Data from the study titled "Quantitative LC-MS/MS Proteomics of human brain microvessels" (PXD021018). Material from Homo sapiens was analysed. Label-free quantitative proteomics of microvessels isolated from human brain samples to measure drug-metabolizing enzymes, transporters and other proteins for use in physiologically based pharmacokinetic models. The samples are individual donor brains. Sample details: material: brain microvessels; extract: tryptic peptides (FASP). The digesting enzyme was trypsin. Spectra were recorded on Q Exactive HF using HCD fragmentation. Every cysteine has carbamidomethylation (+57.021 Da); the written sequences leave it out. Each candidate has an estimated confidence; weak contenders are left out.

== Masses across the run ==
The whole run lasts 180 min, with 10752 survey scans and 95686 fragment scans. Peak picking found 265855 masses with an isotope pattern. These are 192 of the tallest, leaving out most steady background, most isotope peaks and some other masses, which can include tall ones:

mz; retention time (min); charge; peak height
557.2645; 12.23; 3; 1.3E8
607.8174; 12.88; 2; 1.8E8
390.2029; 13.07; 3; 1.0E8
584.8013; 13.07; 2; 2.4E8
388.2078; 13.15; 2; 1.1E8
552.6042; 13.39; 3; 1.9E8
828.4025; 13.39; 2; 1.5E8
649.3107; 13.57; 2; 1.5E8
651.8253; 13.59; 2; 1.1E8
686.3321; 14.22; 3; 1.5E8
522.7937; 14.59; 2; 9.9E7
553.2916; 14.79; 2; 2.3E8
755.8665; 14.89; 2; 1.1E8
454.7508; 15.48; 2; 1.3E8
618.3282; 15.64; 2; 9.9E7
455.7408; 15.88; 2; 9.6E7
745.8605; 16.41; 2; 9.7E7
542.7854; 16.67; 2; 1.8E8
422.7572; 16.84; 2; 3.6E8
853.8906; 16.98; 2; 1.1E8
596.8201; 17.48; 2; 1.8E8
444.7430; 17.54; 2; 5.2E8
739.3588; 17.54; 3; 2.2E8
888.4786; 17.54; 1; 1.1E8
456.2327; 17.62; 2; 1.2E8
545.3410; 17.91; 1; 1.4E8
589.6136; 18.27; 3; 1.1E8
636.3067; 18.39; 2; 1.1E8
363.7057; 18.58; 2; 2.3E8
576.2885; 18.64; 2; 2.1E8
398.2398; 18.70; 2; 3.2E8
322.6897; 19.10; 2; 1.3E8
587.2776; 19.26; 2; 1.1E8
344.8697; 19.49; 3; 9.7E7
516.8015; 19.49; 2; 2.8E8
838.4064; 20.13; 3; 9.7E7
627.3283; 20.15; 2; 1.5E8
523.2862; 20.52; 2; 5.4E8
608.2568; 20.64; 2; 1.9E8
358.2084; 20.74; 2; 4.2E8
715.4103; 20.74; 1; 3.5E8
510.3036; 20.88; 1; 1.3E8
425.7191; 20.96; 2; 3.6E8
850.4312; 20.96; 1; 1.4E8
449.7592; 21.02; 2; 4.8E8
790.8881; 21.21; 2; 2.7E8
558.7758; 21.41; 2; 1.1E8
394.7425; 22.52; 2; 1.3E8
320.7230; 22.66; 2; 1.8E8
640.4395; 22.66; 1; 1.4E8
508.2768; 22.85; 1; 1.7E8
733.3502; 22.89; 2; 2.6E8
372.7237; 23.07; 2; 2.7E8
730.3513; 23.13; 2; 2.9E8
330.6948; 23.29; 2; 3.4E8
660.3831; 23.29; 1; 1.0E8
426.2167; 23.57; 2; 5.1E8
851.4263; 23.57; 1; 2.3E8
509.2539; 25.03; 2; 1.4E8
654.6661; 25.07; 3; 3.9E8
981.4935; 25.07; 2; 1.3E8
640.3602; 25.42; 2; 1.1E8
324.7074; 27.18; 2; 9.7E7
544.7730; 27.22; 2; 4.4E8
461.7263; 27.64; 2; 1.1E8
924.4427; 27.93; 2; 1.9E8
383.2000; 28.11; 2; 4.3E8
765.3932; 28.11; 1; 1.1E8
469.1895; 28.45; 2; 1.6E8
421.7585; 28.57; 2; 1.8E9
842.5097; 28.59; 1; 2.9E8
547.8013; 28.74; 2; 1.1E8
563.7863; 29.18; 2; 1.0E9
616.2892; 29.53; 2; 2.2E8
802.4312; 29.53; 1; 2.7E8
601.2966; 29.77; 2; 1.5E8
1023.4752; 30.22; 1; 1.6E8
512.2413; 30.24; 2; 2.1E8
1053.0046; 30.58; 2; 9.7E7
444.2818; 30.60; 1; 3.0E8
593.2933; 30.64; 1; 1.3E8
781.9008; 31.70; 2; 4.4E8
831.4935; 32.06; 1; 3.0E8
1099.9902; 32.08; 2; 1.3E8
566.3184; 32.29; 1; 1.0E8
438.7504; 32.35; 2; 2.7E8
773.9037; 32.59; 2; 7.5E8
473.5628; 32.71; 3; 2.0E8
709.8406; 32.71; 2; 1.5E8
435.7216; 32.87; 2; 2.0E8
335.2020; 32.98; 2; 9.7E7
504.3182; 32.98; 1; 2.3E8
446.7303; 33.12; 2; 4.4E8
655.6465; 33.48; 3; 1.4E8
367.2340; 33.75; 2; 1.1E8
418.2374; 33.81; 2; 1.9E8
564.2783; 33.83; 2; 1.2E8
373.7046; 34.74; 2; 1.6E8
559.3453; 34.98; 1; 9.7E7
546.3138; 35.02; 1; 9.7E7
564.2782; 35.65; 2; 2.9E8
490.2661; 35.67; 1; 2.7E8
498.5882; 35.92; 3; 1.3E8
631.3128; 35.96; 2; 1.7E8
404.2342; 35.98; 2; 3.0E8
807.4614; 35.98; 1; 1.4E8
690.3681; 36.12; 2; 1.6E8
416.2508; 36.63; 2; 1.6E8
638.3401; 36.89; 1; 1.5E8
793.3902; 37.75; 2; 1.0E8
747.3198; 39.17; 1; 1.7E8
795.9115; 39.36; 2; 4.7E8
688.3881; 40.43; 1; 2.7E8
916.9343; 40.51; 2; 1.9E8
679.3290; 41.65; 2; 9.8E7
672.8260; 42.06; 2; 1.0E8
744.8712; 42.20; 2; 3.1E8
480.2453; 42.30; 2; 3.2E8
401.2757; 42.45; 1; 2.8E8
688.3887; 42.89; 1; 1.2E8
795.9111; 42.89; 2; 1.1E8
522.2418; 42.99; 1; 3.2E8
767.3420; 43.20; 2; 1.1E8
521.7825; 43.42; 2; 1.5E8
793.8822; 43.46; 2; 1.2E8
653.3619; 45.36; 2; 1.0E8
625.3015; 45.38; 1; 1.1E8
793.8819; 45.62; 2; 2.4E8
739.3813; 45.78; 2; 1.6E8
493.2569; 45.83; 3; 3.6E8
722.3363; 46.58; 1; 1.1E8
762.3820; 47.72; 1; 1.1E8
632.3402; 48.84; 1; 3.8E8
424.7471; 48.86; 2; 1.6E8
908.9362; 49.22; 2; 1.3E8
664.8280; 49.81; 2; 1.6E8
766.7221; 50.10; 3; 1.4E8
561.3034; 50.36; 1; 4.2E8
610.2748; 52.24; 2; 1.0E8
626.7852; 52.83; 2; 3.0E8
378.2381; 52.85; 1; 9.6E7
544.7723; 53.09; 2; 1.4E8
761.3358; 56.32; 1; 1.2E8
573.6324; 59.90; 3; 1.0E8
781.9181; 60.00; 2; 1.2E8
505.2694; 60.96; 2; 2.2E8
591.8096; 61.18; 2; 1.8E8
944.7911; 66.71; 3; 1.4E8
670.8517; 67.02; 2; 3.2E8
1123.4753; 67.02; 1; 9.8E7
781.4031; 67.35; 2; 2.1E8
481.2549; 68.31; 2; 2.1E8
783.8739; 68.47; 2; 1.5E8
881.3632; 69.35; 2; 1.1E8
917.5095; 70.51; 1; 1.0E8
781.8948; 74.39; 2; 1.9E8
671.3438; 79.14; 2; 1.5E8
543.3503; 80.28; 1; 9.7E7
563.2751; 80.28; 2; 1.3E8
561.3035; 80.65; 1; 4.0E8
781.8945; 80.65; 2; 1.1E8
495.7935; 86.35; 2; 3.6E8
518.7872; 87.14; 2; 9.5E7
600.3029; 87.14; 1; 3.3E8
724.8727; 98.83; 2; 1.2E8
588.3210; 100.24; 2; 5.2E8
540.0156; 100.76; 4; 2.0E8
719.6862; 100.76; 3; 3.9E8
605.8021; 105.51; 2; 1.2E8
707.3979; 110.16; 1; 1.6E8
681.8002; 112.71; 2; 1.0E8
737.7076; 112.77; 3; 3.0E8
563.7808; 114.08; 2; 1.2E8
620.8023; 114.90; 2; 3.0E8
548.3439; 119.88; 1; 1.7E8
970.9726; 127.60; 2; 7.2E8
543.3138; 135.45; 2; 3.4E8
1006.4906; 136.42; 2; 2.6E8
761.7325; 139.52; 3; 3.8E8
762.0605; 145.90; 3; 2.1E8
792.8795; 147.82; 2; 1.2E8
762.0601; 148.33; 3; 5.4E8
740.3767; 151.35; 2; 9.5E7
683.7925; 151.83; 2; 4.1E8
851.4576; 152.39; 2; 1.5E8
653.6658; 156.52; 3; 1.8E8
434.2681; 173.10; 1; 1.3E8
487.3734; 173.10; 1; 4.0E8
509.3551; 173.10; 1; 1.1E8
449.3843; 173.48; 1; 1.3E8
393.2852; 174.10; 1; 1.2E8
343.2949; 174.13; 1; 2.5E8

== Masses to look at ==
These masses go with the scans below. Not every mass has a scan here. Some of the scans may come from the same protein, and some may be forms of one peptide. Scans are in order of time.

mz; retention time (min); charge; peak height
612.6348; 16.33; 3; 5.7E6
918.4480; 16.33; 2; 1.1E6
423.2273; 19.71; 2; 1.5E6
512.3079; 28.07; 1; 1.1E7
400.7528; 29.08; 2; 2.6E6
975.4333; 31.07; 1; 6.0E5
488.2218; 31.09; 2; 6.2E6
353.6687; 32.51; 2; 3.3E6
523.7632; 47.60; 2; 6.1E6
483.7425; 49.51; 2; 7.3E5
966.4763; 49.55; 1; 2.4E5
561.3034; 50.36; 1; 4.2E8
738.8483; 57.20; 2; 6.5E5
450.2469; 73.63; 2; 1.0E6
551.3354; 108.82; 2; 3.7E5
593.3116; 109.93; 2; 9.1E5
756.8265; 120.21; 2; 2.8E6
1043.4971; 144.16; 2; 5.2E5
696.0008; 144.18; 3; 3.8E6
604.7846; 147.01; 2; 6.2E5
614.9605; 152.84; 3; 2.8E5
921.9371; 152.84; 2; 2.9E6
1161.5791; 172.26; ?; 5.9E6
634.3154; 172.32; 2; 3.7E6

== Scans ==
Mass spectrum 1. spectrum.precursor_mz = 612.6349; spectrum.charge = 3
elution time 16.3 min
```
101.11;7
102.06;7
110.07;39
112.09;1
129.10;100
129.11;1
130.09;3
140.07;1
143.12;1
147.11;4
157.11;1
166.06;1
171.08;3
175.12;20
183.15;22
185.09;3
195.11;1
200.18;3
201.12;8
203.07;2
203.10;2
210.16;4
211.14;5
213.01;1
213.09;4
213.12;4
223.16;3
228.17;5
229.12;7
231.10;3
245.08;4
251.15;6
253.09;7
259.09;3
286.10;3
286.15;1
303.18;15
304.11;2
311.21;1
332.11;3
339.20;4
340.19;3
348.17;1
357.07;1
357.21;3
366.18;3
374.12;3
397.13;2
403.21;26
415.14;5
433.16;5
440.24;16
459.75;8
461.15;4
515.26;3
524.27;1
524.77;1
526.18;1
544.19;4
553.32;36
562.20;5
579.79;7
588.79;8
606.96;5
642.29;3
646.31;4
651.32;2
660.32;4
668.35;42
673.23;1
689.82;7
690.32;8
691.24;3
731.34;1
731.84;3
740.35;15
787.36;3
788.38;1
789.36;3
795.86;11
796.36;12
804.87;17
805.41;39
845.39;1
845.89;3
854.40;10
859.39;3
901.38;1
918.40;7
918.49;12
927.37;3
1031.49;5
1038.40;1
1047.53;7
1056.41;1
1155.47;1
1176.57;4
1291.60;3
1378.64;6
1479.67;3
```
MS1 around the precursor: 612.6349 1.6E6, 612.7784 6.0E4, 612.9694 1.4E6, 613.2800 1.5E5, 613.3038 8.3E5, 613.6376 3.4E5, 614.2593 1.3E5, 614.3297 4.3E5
Assignment: KVETSDEEIHDLHQR (0.99)
From: Epoxide hydrolase 1 (EPHX1, P07099)
Ion assignments: 101.11 [a1] | 102.06 [imm E] | 110.07 [imm H] | 112.09 [imm R-NH3] | 157.11 [y1-H2O] | 175.12 [y1] | 200.18 [a2] | 201.12 [internal VE-CO] | 203.07 [internal SD] | 203.10 [internal ET-CO] | 210.16 [b2-H2O] | 211.14 [b2-NH3] | 213.09 [internal ET-H2O] | 223.16 [internal IH-CO] | 228.17 [b2] | 229.12 [internal VE] | 231.10 [internal ET] | 245.08 [internal DE] | 251.15 [internal IH] | 253.09 [internal HD] | 259.09 [internal EE] | 286.10 [internal TSD-H2O] | 286.15 [y2-NH3] | 303.18 [y2] | 304.11 [internal TSD] | 332.11 [internal SDE] | 339.20 [b3-H2O] | 340.19 [b3-NH3] | 357.21 [b3] | 366.18 [internal IHD] | 374.12 [internal DEE] | 403.21 [y6^2] | 433.16 [internal ETSD] | 440.24 [y3] | 459.75 [y7^2] | 461.15 [internal SDEE] | 515.26 [y8-H2O^2] | 524.27 [y8^2] | 524.77 [y8^2+i] | 553.32 [y4] | 579.79 [y9-H2O^2] | 588.79 [y9^2] | 606.96 [precursor-NH3^3] | 642.29 [b11^2] | 646.31 [y10^2] | 651.32 [y5-NH3] | 660.32 [b6] | 668.35 [y5] | 689.82 [y11^2] | 690.32 [b12-NH3^2] | 731.34 [y12-H2O^2] | 740.35 [y12^2] | 788.38 [y6-NH3] | 789.36 [b7] | 795.86 [y13-H2O^2] | 796.36 [y13-H2O^2+i] | 804.87 [y13^2] | 805.41 [y6] | 845.39 [y14-H2O^2] | 845.89 [y14-NH3^2] | 854.40 [y14^2] | 901.38 [b8-NH3] | 918.40 [b8] | 918.49 [y7] | 1031.49 [b9] | 1047.53 [y8] | 1176.57 [y9] | 1291.60 [y10] | 1378.64 [y11] | 1479.67 [y12]

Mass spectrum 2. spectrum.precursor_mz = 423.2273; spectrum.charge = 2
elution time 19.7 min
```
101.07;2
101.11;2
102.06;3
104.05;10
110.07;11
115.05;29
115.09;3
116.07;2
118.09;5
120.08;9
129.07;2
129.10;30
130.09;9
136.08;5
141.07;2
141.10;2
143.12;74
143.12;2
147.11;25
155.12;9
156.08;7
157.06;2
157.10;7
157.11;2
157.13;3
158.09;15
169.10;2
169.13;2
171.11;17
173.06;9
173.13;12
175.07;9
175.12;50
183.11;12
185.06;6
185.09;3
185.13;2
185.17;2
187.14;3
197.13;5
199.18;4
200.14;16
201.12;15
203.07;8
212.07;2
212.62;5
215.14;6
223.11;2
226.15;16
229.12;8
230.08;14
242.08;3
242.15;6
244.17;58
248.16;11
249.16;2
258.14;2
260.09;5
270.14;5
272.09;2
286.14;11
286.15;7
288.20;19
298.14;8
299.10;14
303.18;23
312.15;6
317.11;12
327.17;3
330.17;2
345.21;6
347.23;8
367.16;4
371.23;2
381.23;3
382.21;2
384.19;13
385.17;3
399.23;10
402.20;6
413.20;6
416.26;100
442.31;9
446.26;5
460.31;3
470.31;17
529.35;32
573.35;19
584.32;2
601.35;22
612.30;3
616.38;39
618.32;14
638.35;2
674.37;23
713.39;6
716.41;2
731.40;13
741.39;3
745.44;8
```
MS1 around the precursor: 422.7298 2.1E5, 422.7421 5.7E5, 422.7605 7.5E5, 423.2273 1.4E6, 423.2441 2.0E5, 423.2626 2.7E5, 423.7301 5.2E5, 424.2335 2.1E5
Assignment: GGDSILQR (0.99)
From: Protein disulfide-isomerase TMX3 (TMX3, Q96JJ7)
Ion assignments: 101.07 [imm Q] | 115.05 [b2] | 157.11 [y1-H2O] | 158.09 [y1-NH3] | 175.12 [y1] | 212.07 [b3-H2O] | 230.08 [b3] | 242.08 [internal GDS-H2O] | 260.09 [internal GDS] | 286.15 [y2-NH3] | 299.10 [b4-H2O] | 303.18 [y2] | 317.11 [b4] | 399.23 [y3-NH3] | 416.26 [y3] | 529.35 [y4] | 616.38 [y5] | 713.39 [y6-H2O] | 731.40 [y6]

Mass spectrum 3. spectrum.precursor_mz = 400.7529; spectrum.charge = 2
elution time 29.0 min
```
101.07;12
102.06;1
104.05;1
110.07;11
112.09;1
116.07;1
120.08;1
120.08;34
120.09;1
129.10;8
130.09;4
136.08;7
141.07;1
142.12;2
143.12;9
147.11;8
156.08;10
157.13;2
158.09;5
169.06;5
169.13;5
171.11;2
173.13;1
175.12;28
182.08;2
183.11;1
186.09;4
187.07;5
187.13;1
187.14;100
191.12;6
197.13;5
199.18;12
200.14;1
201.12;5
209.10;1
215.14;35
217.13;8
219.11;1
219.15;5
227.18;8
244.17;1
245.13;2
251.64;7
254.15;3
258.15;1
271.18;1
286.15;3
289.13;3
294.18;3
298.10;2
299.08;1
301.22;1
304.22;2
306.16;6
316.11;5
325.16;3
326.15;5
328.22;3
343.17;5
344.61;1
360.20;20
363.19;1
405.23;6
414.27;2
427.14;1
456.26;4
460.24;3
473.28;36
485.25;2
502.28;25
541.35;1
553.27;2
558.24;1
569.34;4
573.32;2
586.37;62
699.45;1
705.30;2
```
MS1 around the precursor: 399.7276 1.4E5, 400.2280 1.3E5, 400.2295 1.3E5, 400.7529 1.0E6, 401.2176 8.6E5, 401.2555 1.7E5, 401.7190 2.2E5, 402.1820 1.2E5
Assignment: TLLLGQR (0.99)
From: Epoxide hydrolase 1 (EPHX1, P07099)
Ion assignments: 101.07 [imm Q] | 112.09 [imm R-NH3] | 143.12 [internal LG-CO] | 158.09 [y1-NH3] | 171.11 [internal LG] | 175.12 [y1] | 186.09 [internal GQ] | 187.14 [a2] | 197.13 [b2-H2O] | 199.18 [internal LL-CO] | 215.14 [b2] | 227.18 [internal LL] | 286.15 [y2-NH3] | 328.22 [b3] | 343.17 [y3-NH3] | 360.20 [y3] | 456.26 [y4-NH3] | 473.28 [y4] | 569.34 [y5-NH3] | 586.37 [y5] | 699.45 [y6]

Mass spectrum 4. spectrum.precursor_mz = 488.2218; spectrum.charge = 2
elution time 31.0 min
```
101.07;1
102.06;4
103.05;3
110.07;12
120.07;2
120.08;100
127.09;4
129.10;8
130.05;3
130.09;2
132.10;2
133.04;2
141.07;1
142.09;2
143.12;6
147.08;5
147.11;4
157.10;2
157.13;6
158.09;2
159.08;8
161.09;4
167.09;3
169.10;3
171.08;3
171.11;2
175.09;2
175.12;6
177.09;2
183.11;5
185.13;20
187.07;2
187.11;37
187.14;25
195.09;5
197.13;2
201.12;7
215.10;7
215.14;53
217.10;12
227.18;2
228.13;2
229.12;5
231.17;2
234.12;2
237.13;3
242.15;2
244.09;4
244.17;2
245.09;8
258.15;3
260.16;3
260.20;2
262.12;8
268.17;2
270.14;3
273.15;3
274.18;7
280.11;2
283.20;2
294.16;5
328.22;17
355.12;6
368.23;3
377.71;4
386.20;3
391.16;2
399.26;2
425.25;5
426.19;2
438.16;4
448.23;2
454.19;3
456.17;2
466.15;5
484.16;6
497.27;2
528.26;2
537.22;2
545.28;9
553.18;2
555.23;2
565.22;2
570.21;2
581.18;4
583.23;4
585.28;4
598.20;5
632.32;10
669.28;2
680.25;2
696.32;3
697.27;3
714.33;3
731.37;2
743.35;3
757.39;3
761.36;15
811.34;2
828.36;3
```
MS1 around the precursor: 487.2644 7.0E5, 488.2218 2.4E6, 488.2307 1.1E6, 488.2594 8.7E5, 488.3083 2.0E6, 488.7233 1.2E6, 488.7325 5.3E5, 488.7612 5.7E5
Assignment: FNECGHVL (0.95)
From: Heterogeneous nuclear ribonucleoprotein M (HNRNPM, P52272)
Ion assignments: 102.06 [imm E] | 110.07 [imm H] | 120.08 [imm F] | 132.10 [y1] | 133.04 [imm C(cam)] | 231.17 [y2] | 234.12 [a2] | 245.09 [b2-NH3] | 262.12 [b2] | 294.16 [internal GHV] | 355.12 [internal CGH] | 368.23 [y3] | 391.16 [b3] | 425.25 [y4] | 454.19 [internal CGHV] | 484.16 [internal ECGH] | 585.28 [y5] | 696.32 [y6-H2O] | 714.33 [y6] | 811.34 [y7-NH3] | 828.36 [y7]

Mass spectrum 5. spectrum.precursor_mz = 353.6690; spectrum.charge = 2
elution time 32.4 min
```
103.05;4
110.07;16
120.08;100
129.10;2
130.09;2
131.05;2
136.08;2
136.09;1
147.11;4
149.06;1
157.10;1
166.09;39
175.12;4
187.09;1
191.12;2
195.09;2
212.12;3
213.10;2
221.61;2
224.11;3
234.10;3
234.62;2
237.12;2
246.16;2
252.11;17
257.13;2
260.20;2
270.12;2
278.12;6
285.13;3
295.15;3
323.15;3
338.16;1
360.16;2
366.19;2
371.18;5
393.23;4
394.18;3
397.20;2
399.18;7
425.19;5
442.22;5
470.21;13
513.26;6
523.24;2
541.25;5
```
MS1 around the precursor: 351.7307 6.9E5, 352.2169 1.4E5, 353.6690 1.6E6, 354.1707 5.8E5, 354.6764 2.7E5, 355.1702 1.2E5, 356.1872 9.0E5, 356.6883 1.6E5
Assignment: GGHFAAF (0.85)
From: Epoxide hydrolase 1 (EPHX1, P07099)
Ion assignments: 110.07 [imm H] | 120.08 [imm F] | 166.09 [y1] | 195.09 [internal GH] | 224.11 [a3] | 234.10 [b3-H2O] | 237.12 [y2] | 252.11 [b3] | 285.13 [internal HF] | 371.18 [a4] | 399.18 [b4] | 442.22 [a5] | 470.21 [b5] | 513.26 [a6] | 523.24 [b6-H2O] | 541.25 [b6]

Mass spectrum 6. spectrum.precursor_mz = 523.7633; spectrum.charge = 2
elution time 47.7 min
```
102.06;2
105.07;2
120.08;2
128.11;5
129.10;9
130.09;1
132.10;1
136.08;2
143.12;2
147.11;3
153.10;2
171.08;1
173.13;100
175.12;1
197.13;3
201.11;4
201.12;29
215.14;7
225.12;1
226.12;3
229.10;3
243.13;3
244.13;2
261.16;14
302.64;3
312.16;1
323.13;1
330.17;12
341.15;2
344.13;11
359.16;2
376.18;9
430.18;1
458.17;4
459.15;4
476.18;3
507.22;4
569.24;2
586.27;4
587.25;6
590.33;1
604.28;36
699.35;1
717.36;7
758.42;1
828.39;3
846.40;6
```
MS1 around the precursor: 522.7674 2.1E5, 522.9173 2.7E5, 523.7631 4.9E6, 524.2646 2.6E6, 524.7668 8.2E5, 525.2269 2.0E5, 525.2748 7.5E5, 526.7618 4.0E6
Assignment: SIELPMDNK (0.99)
From: Heterogeneous nuclear ribonucleoprotein D0 (HNRNPD, Q14103)
Ion assignments: 102.06 [imm E] | 129.10 [y1-H2O] | 130.09 [y1-NH3] | 147.11 [y1] | 173.13 [a2] | 201.11 [internal PM-CO] | 201.12 [b2] | 215.14 [internal IE-CO] | 225.12 [internal IE-H2O] | 229.10 [internal PM] | 243.13 [internal IE] | 244.13 [y2-NH3] | 261.16 [y2] | 302.64 [y5^2] | 312.16 [b3-H2O] | 330.17 [b3] | 344.13 [internal PMD] | 359.16 [y3-NH3] | 376.18 [y3] | 458.17 [internal PMDN] | 507.22 [y4] | 586.27 [y5-H2O] | 587.25 [y5-NH3] | 604.28 [y5] | 699.35 [y6-H2O] | 717.36 [y6] | 828.39 [y7-H2O] | 846.40 [y7]

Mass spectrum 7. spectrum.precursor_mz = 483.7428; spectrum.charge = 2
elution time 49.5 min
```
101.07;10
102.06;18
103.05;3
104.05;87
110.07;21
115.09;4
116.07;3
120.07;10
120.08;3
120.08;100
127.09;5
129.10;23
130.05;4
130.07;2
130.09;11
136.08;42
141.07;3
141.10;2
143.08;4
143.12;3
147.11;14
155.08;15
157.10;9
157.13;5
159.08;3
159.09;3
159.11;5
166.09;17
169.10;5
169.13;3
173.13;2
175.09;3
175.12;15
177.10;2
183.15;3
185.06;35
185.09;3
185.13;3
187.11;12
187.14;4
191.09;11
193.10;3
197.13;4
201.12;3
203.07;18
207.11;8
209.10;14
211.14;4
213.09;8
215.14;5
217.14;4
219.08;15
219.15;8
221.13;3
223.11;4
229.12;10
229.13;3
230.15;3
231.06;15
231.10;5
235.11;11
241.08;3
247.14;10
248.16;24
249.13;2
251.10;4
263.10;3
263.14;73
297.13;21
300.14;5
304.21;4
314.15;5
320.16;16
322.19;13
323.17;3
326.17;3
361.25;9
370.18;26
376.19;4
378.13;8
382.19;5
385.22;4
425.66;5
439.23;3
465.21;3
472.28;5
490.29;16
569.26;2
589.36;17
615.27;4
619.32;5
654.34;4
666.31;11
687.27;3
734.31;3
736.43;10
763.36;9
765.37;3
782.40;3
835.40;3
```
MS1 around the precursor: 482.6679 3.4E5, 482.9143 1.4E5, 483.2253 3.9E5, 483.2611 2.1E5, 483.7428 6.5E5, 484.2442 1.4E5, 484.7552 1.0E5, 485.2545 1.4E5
Assignment: DDFVEITK (0.99)
From: Wolframin (WFS1, O76024)
Ion assignments: 102.06 [imm E] | 120.08 [imm F] | 129.10 [y1-H2O] | 130.09 [y1-NH3] | 147.11 [y1] | 203.07 [a2] | 230.15 [y2-H2O] | 231.06 [b2] | 248.16 [y2] | 361.25 [y3] | 376.19 [internal FVE] | 378.13 [b3] | 472.28 [y4-H2O] | 490.29 [y4] | 589.36 [y5] | 736.43 [y6]

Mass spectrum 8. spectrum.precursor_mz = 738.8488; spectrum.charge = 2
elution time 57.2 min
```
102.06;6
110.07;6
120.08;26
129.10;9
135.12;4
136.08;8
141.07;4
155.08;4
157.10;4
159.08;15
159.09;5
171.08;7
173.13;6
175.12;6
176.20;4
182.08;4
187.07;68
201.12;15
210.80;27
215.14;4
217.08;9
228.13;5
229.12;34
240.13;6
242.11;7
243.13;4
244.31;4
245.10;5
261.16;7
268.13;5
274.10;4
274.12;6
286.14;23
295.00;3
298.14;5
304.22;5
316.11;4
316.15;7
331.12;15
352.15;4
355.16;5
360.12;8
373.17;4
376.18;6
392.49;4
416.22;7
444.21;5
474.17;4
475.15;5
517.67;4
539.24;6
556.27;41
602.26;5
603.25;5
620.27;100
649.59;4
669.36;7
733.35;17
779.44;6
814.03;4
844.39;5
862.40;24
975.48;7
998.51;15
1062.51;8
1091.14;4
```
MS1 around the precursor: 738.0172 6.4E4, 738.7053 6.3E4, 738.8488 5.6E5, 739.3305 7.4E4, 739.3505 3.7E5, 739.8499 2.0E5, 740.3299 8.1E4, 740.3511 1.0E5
Assignment: GEVESIELPM[Oxidation]DNK (0.60) or GEVESIELP[Oxidation]MDNK (0.40)
The fragments leave the site open.
From: Heterogeneous nuclear ribonucleoprotein D0 (HNRNPD, Q14103)
Ion assignments (top candidate): 102.06 [imm E] | 129.10 [y1-H2O] | 159.08 [a2] | 173.13 [internal SI-CO] | 187.07 [b2] | 201.12 [internal SI] | 215.14 [internal IE-CO] | 217.08 [internal ES] | 229.12 [internal EV] | 243.13 [internal IE] | 245.10 [internal PM[Oxidation]] | 261.16 [y2] | 268.13 [b3-H2O] | 286.14 [b3] | 298.14 [internal VES-H2O] | 316.15 [internal VES] | 360.12 [internal PM[Oxidation]D] | 376.18 [y3] | 474.17 [internal PM[Oxidation]DN] | 556.27 [y5-CH4SO] | 602.26 [y5-H2O] | 603.25 [y5-NH3] | 620.27 [y5] | 669.36 [y6-CH4SO] | 733.35 [y6] | 844.39 [y7-H2O] | 862.40 [y7] | 975.48 [y8] | 998.51 [y9-CH4SO] | 1062.51 [y9]

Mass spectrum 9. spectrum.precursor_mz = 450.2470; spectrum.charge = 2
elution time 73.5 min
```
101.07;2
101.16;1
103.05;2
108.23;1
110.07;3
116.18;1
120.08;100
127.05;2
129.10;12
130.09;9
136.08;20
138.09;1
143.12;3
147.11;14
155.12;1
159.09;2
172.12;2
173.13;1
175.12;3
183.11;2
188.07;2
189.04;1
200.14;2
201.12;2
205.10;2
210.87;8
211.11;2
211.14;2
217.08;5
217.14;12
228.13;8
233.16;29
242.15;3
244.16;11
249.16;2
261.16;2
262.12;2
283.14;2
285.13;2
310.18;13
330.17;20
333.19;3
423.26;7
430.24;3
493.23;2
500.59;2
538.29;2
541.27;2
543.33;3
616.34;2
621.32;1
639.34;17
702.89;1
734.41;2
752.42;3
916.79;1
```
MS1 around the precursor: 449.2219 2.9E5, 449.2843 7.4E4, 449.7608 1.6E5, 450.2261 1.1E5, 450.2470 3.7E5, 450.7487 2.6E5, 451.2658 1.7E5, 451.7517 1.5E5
Assignment: FLTDLYK (0.99)
From: Septin-5 (SEPTIN5, Q99719)
Ion assignments: 120.08 [imm F] | 129.10 [y1-H2O] | 130.09 [y1-NH3] | 136.08 [imm Y] | 147.11 [y1] | 217.08 [internal TD] | 233.16 [a2] | 261.16 [b2] | 310.18 [y2] | 330.17 [internal LTD] | 423.26 [y3] | 493.23 [internal TDLY] | 538.29 [y4] | 621.32 [y5-H2O] | 639.34 [y5] | 734.41 [y6-H2O] | 752.42 [y6]

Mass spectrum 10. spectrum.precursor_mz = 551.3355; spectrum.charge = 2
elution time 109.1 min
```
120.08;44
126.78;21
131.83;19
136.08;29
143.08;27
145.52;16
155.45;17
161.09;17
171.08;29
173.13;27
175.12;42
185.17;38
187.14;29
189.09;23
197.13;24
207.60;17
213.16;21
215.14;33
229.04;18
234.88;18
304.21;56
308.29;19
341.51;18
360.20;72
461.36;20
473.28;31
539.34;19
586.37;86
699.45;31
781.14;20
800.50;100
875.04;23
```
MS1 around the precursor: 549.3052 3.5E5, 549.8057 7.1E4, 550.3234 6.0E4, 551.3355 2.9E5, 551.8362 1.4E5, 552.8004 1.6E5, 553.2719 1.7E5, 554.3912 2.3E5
Relative to scan 3, this peptide measures about 301.17 Da heavier. The peaks in common include scan 3's y1, y3, y4, y5 and y6.
Assignment: STLTLLLGQR (0.99)
From: Epoxide hydrolase 1 (EPHX1, P07099)
Ion assignments: 161.09 [a2] | 171.08 [b2-H2O] | 175.12 [y1] | 187.14 [internal TL-CO] | 189.09 [b2] | 197.13 [internal TL-H2O] | 215.14 [internal TL] | 360.20 [y3] | 473.28 [y4] | 586.37 [y5] | 699.45 [y6] | 800.50 [y7]

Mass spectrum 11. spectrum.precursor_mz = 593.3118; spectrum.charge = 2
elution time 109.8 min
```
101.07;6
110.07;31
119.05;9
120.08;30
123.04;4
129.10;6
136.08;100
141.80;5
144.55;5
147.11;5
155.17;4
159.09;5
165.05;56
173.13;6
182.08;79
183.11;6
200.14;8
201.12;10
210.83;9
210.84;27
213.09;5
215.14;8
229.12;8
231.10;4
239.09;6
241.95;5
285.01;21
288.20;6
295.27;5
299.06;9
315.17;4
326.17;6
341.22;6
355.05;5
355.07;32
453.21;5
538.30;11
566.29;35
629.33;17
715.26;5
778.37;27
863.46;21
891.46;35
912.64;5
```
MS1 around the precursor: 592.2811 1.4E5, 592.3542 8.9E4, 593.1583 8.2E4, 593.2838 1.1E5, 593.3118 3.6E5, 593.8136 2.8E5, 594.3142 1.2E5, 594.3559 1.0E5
Assignment: LDSLHPDLIY (0.98)
From: Coronin-1B (CORO1B, Q9BR76)
Ion assignments: 110.07 [imm H] | 136.08 [imm Y] | 182.08 [y1] | 201.12 [a2] | 213.09 [internal PD] | 229.12 [b2] | 326.17 [internal PDL] | 453.21 [internal DSLH] | 538.30 [a5] | 566.29 [b5] | 778.37 [b7] | 863.46 [a8] | 891.46 [b8]

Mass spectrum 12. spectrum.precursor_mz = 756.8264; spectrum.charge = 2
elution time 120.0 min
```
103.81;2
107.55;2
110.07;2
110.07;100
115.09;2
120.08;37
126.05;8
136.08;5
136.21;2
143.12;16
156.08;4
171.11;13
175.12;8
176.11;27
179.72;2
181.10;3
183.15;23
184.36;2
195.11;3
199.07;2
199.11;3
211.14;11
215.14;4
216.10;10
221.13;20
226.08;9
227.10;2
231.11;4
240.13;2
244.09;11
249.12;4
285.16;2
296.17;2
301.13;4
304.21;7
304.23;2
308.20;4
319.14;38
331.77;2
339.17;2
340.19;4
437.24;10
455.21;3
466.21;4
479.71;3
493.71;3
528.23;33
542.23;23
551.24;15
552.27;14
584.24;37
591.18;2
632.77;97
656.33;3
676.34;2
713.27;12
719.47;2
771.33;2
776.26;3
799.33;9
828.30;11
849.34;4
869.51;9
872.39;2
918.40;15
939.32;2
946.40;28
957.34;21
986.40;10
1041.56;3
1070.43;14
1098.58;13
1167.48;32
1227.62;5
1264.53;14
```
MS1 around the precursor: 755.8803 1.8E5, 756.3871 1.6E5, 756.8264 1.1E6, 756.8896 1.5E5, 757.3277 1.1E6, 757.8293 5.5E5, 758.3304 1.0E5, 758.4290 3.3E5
Assignment: FTPPLEDSCFHY (0.99)
From: Epoxide hydrolase 1 (EPHX1, P07099)
Ion assignments: 110.07 [imm H] | 120.08 [imm F] | 136.08 [imm Y] | 171.11 [internal TP-CO] | 181.10 [internal TP-H2O] | 183.15 [internal PL-CO] | 195.11 [internal PP] | 199.11 [internal TP] | 211.14 [internal PL] | 221.13 [a2] | 231.11 [b2-H2O] | 249.12 [b2] | 301.13 [y2-H2O] | 308.20 [internal PPL] | 319.14 [y2] | 340.19 [internal PLE] | 437.24 [internal PPLE] | 455.21 [internal PLED] | 466.21 [y3] | 552.27 [internal PPLED] | 584.24 [y9^2] | 632.77 [y10^2] | 713.27 [y5] | 828.30 [y6] | 939.32 [y7-H2O] | 957.34 [y7] | 1070.43 [y8] | 1167.48 [y9] | 1264.53 [y10]

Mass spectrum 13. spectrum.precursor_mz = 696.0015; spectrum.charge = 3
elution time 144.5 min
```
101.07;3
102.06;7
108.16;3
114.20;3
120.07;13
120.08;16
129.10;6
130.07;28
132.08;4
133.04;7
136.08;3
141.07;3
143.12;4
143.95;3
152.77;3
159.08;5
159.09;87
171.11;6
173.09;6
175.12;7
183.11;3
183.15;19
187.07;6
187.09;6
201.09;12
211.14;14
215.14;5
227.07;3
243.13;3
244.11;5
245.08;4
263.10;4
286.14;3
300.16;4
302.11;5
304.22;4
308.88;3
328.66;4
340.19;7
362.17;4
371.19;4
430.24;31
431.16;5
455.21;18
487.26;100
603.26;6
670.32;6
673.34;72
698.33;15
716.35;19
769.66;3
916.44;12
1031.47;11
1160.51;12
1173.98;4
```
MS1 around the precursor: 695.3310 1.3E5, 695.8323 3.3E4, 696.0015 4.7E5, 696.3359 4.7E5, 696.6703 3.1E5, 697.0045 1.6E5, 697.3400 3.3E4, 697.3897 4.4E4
Assignment: DKEETLPLEDGWWGPGTR (0.98)
From: Epoxide hydrolase 1 (EPHX1, P07099)
Ion assignments: 102.06 [imm E] | 141.07 [internal GT-H2O] | 159.08 [internal GT] | 159.09 [imm W] | 175.12 [y1] | 183.15 [internal LP-CO] | 187.09 [b3^2] | 211.14 [internal LP] | 215.14 [internal TL] | 227.07 [internal ED-H2O] | 243.13 [internal LE] | 244.11 [internal GW] | 245.08 [internal ED] | 328.66 [y6-NH3^2] | 340.19 [internal PLE] | 430.24 [y4] | 455.21 [internal PLED] | 487.26 [y5] | 603.26 [b5] | 673.34 [y6] | 698.33 [b6-H2O] | 716.35 [b6] | 916.44 [y8] | 1031.47 [y9] | 1160.51 [y10]

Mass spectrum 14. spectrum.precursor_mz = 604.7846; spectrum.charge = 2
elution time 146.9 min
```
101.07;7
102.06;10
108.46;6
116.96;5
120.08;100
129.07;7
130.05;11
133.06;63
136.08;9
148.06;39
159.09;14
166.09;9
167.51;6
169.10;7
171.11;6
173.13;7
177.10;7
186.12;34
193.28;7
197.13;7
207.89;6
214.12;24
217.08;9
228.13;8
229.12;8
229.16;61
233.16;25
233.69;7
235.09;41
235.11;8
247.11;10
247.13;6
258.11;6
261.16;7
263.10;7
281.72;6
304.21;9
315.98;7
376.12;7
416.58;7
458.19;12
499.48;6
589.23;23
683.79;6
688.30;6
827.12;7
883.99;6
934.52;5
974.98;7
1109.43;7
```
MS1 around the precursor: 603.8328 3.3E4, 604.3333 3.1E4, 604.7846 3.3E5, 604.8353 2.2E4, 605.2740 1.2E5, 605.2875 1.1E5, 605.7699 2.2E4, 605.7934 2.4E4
Assignment: NVEDMVQFIN (0.99)
From: Protein disulfide-isomerase TMX3 (TMX3, Q96JJ7)
Ion assignments: 101.07 [imm Q] | 102.06 [imm E] | 120.08 [imm F] | 133.06 [y1] | 186.12 [a2] | 214.12 [b2] | 228.13 [y2-H2O] | 229.12 [y2-NH3] | 376.12 [internal EDM] | 458.19 [b4] | 589.23 [b5] | 688.30 [b6]

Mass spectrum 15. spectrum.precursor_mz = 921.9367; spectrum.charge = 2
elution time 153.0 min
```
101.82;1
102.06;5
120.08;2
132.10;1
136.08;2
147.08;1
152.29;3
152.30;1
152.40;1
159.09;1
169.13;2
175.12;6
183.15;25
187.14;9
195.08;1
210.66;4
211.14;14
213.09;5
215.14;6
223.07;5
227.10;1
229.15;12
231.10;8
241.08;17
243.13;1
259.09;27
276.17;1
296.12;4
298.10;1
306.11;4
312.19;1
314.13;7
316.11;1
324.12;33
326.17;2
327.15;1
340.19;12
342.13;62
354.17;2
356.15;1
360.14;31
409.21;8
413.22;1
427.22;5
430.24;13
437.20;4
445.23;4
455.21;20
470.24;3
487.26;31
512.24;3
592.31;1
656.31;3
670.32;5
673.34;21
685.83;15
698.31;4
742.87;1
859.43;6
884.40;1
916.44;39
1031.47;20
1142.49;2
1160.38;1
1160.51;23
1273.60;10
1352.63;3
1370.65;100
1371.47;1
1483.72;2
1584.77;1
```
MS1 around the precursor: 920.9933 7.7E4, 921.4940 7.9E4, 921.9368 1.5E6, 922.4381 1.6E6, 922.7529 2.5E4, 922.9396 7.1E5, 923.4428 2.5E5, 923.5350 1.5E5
Relative to scan 13, the neutral mass is about 243.12 Da lighter. Recurring here: that scan's y1, y4, y5, y6, y8, y9 and y10. Moved by the same mass: that scan's b5 to 360.14 (b3 here).
Assignment: EETLPLEDGWWGPGTR (0.99)
From: Epoxide hydrolase 1 (EPHX1, P07099)
Ion assignments: 102.06 [a1] | 159.09 [imm W] | 175.12 [y1] | 183.15 [internal LP-CO] | 187.14 [internal TL-CO] | 211.14 [internal LP] | 215.14 [internal TL] | 231.10 [a2] | 241.08 [b2-H2O] | 243.13 [internal LE] | 259.09 [b2] | 276.17 [y2] | 312.19 [internal TLP] | 340.19 [internal PLE] | 342.13 [b3-H2O] | 360.14 [b3] | 413.22 [y4-NH3] | 430.24 [y4] | 455.21 [b4-H2O] | 470.24 [y5-NH3] | 487.26 [y5] | 512.24 [internal PLEDG] | 656.31 [y6-NH3] | 673.34 [y6] | 685.83 [y12^2] | 698.31 [internal PLEDGW] | 859.43 [y7] | 916.44 [y8] | 1031.47 [y9] | 1142.49 [y10-H2O] | 1160.51 [y10] | 1273.60 [y11] | 1352.63 [y12-H2O] | 1370.65 [y12] | 1483.72 [y13] | 1584.77 [y14]

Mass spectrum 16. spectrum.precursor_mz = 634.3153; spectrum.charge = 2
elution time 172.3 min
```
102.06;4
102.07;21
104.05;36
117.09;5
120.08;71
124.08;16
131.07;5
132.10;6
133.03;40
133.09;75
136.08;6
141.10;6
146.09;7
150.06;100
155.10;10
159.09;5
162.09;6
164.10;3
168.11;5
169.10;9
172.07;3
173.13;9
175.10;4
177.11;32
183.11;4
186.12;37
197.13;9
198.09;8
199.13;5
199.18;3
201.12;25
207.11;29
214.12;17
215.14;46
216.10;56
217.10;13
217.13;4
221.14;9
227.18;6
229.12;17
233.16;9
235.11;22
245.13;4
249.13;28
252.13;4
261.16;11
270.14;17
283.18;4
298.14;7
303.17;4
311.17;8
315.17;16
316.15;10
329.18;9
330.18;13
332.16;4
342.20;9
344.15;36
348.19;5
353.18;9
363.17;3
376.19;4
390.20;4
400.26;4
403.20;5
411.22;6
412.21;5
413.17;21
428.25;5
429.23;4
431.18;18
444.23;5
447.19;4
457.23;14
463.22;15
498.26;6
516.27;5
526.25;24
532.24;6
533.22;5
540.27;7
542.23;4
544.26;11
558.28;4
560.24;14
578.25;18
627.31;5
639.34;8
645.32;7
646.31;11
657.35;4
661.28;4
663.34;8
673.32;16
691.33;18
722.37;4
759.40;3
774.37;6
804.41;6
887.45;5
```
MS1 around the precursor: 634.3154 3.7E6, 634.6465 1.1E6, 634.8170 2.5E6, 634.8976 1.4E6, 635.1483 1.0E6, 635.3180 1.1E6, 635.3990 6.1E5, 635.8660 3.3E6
Assignment: FSLDDLLTNVM (0.99)
From: Epoxide hydrolase 1 (EPHX1, P07099)
Ion assignments: 104.05 [imm M] | 120.08 [imm F] | 150.06 [y1] | 207.11 [a2] | 217.10 [b2-H2O] | 235.11 [b2] | 249.13 [y2] | 298.14 [internal SLD-H2O] | 311.17 [internal LTN-H2O] | 315.17 [internal TNV] | 316.15 [internal SLD] | 329.18 [internal LTN] | 330.18 [b3-H2O] | 342.20 [internal DLL] | 344.15 [internal LDD] | 348.19 [b3] | 363.17 [y3] | 428.25 [internal LTNV] | 431.18 [internal SLDD] | 447.19 [y4-NH3] | 457.23 [internal LDDL] | 463.22 [b4] | 560.24 [b5-H2O] | 578.25 [b5] | 663.34 [a6] | 673.32 [b6-H2O] | 691.33 [b6] | 804.41 [b7] | 887.45 [b8-H2O]

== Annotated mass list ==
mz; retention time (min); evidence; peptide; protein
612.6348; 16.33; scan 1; KVETSDEEIHDLHQR; EPHX1
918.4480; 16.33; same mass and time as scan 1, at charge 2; KVETSDEEIHDLHQR; EPHX1
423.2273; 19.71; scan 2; GGDSILQR; TMX3
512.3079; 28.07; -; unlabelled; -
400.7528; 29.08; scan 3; TLLLGQR; EPHX1
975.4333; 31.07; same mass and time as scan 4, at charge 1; FNECGHVL; HNRNPM
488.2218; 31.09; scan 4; FNECGHVL; HNRNPM
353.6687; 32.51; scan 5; GGHFAAF; EPHX1
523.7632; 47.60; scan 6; SIELPMDNK; HNRNPD
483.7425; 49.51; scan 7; DDFVEITK; WFS1
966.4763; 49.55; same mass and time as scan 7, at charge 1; DDFVEITK; WFS1
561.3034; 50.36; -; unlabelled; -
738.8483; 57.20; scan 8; GEVESIELPM[Oxidation]DNK (site uncertain); HNRNPD
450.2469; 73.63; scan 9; FLTDLYK; SEPTIN5
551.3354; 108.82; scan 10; STLTLLLGQR; EPHX1
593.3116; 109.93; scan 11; LDSLHPDLIY; CORO1B
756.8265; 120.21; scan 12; FTPPLEDSCFHY; EPHX1
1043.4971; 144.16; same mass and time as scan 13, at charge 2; DKEETLPLEDGWWGPGTR; EPHX1
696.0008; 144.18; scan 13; DKEETLPLEDGWWGPGTR; EPHX1
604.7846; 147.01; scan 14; NVEDMVQFIN; TMX3
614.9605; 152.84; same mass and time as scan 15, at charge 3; EETLPLEDGWWGPGTR; EPHX1
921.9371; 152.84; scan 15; EETLPLEDGWWGPGTR; EPHX1
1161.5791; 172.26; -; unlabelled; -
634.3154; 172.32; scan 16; FSLDDLLTNVM; EPHX1

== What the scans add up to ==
- Scans 1, 3, 5, 10, 12, 13, 15 and 16: 8 peptides of Epoxide hydrolase 1 (EPHX1, P07099). These scans cover residues 22-39, 52-66, 72-83, 258-267, 349-359 and 429-435 of its 455 residues.
- Scans 2 and 14: 2 peptides of Protein disulfide-isomerase TMX3 (TMX3, Q96JJ7). These scans cover residues 328-337 and 348-355 of its 454 residues.
- Scans 6 and 8: 2 peptides of Heterogeneous nuclear ribonucleoprotein D0 (HNRNPD, Q14103). These scans cover residues 206-218 of its 355 residues.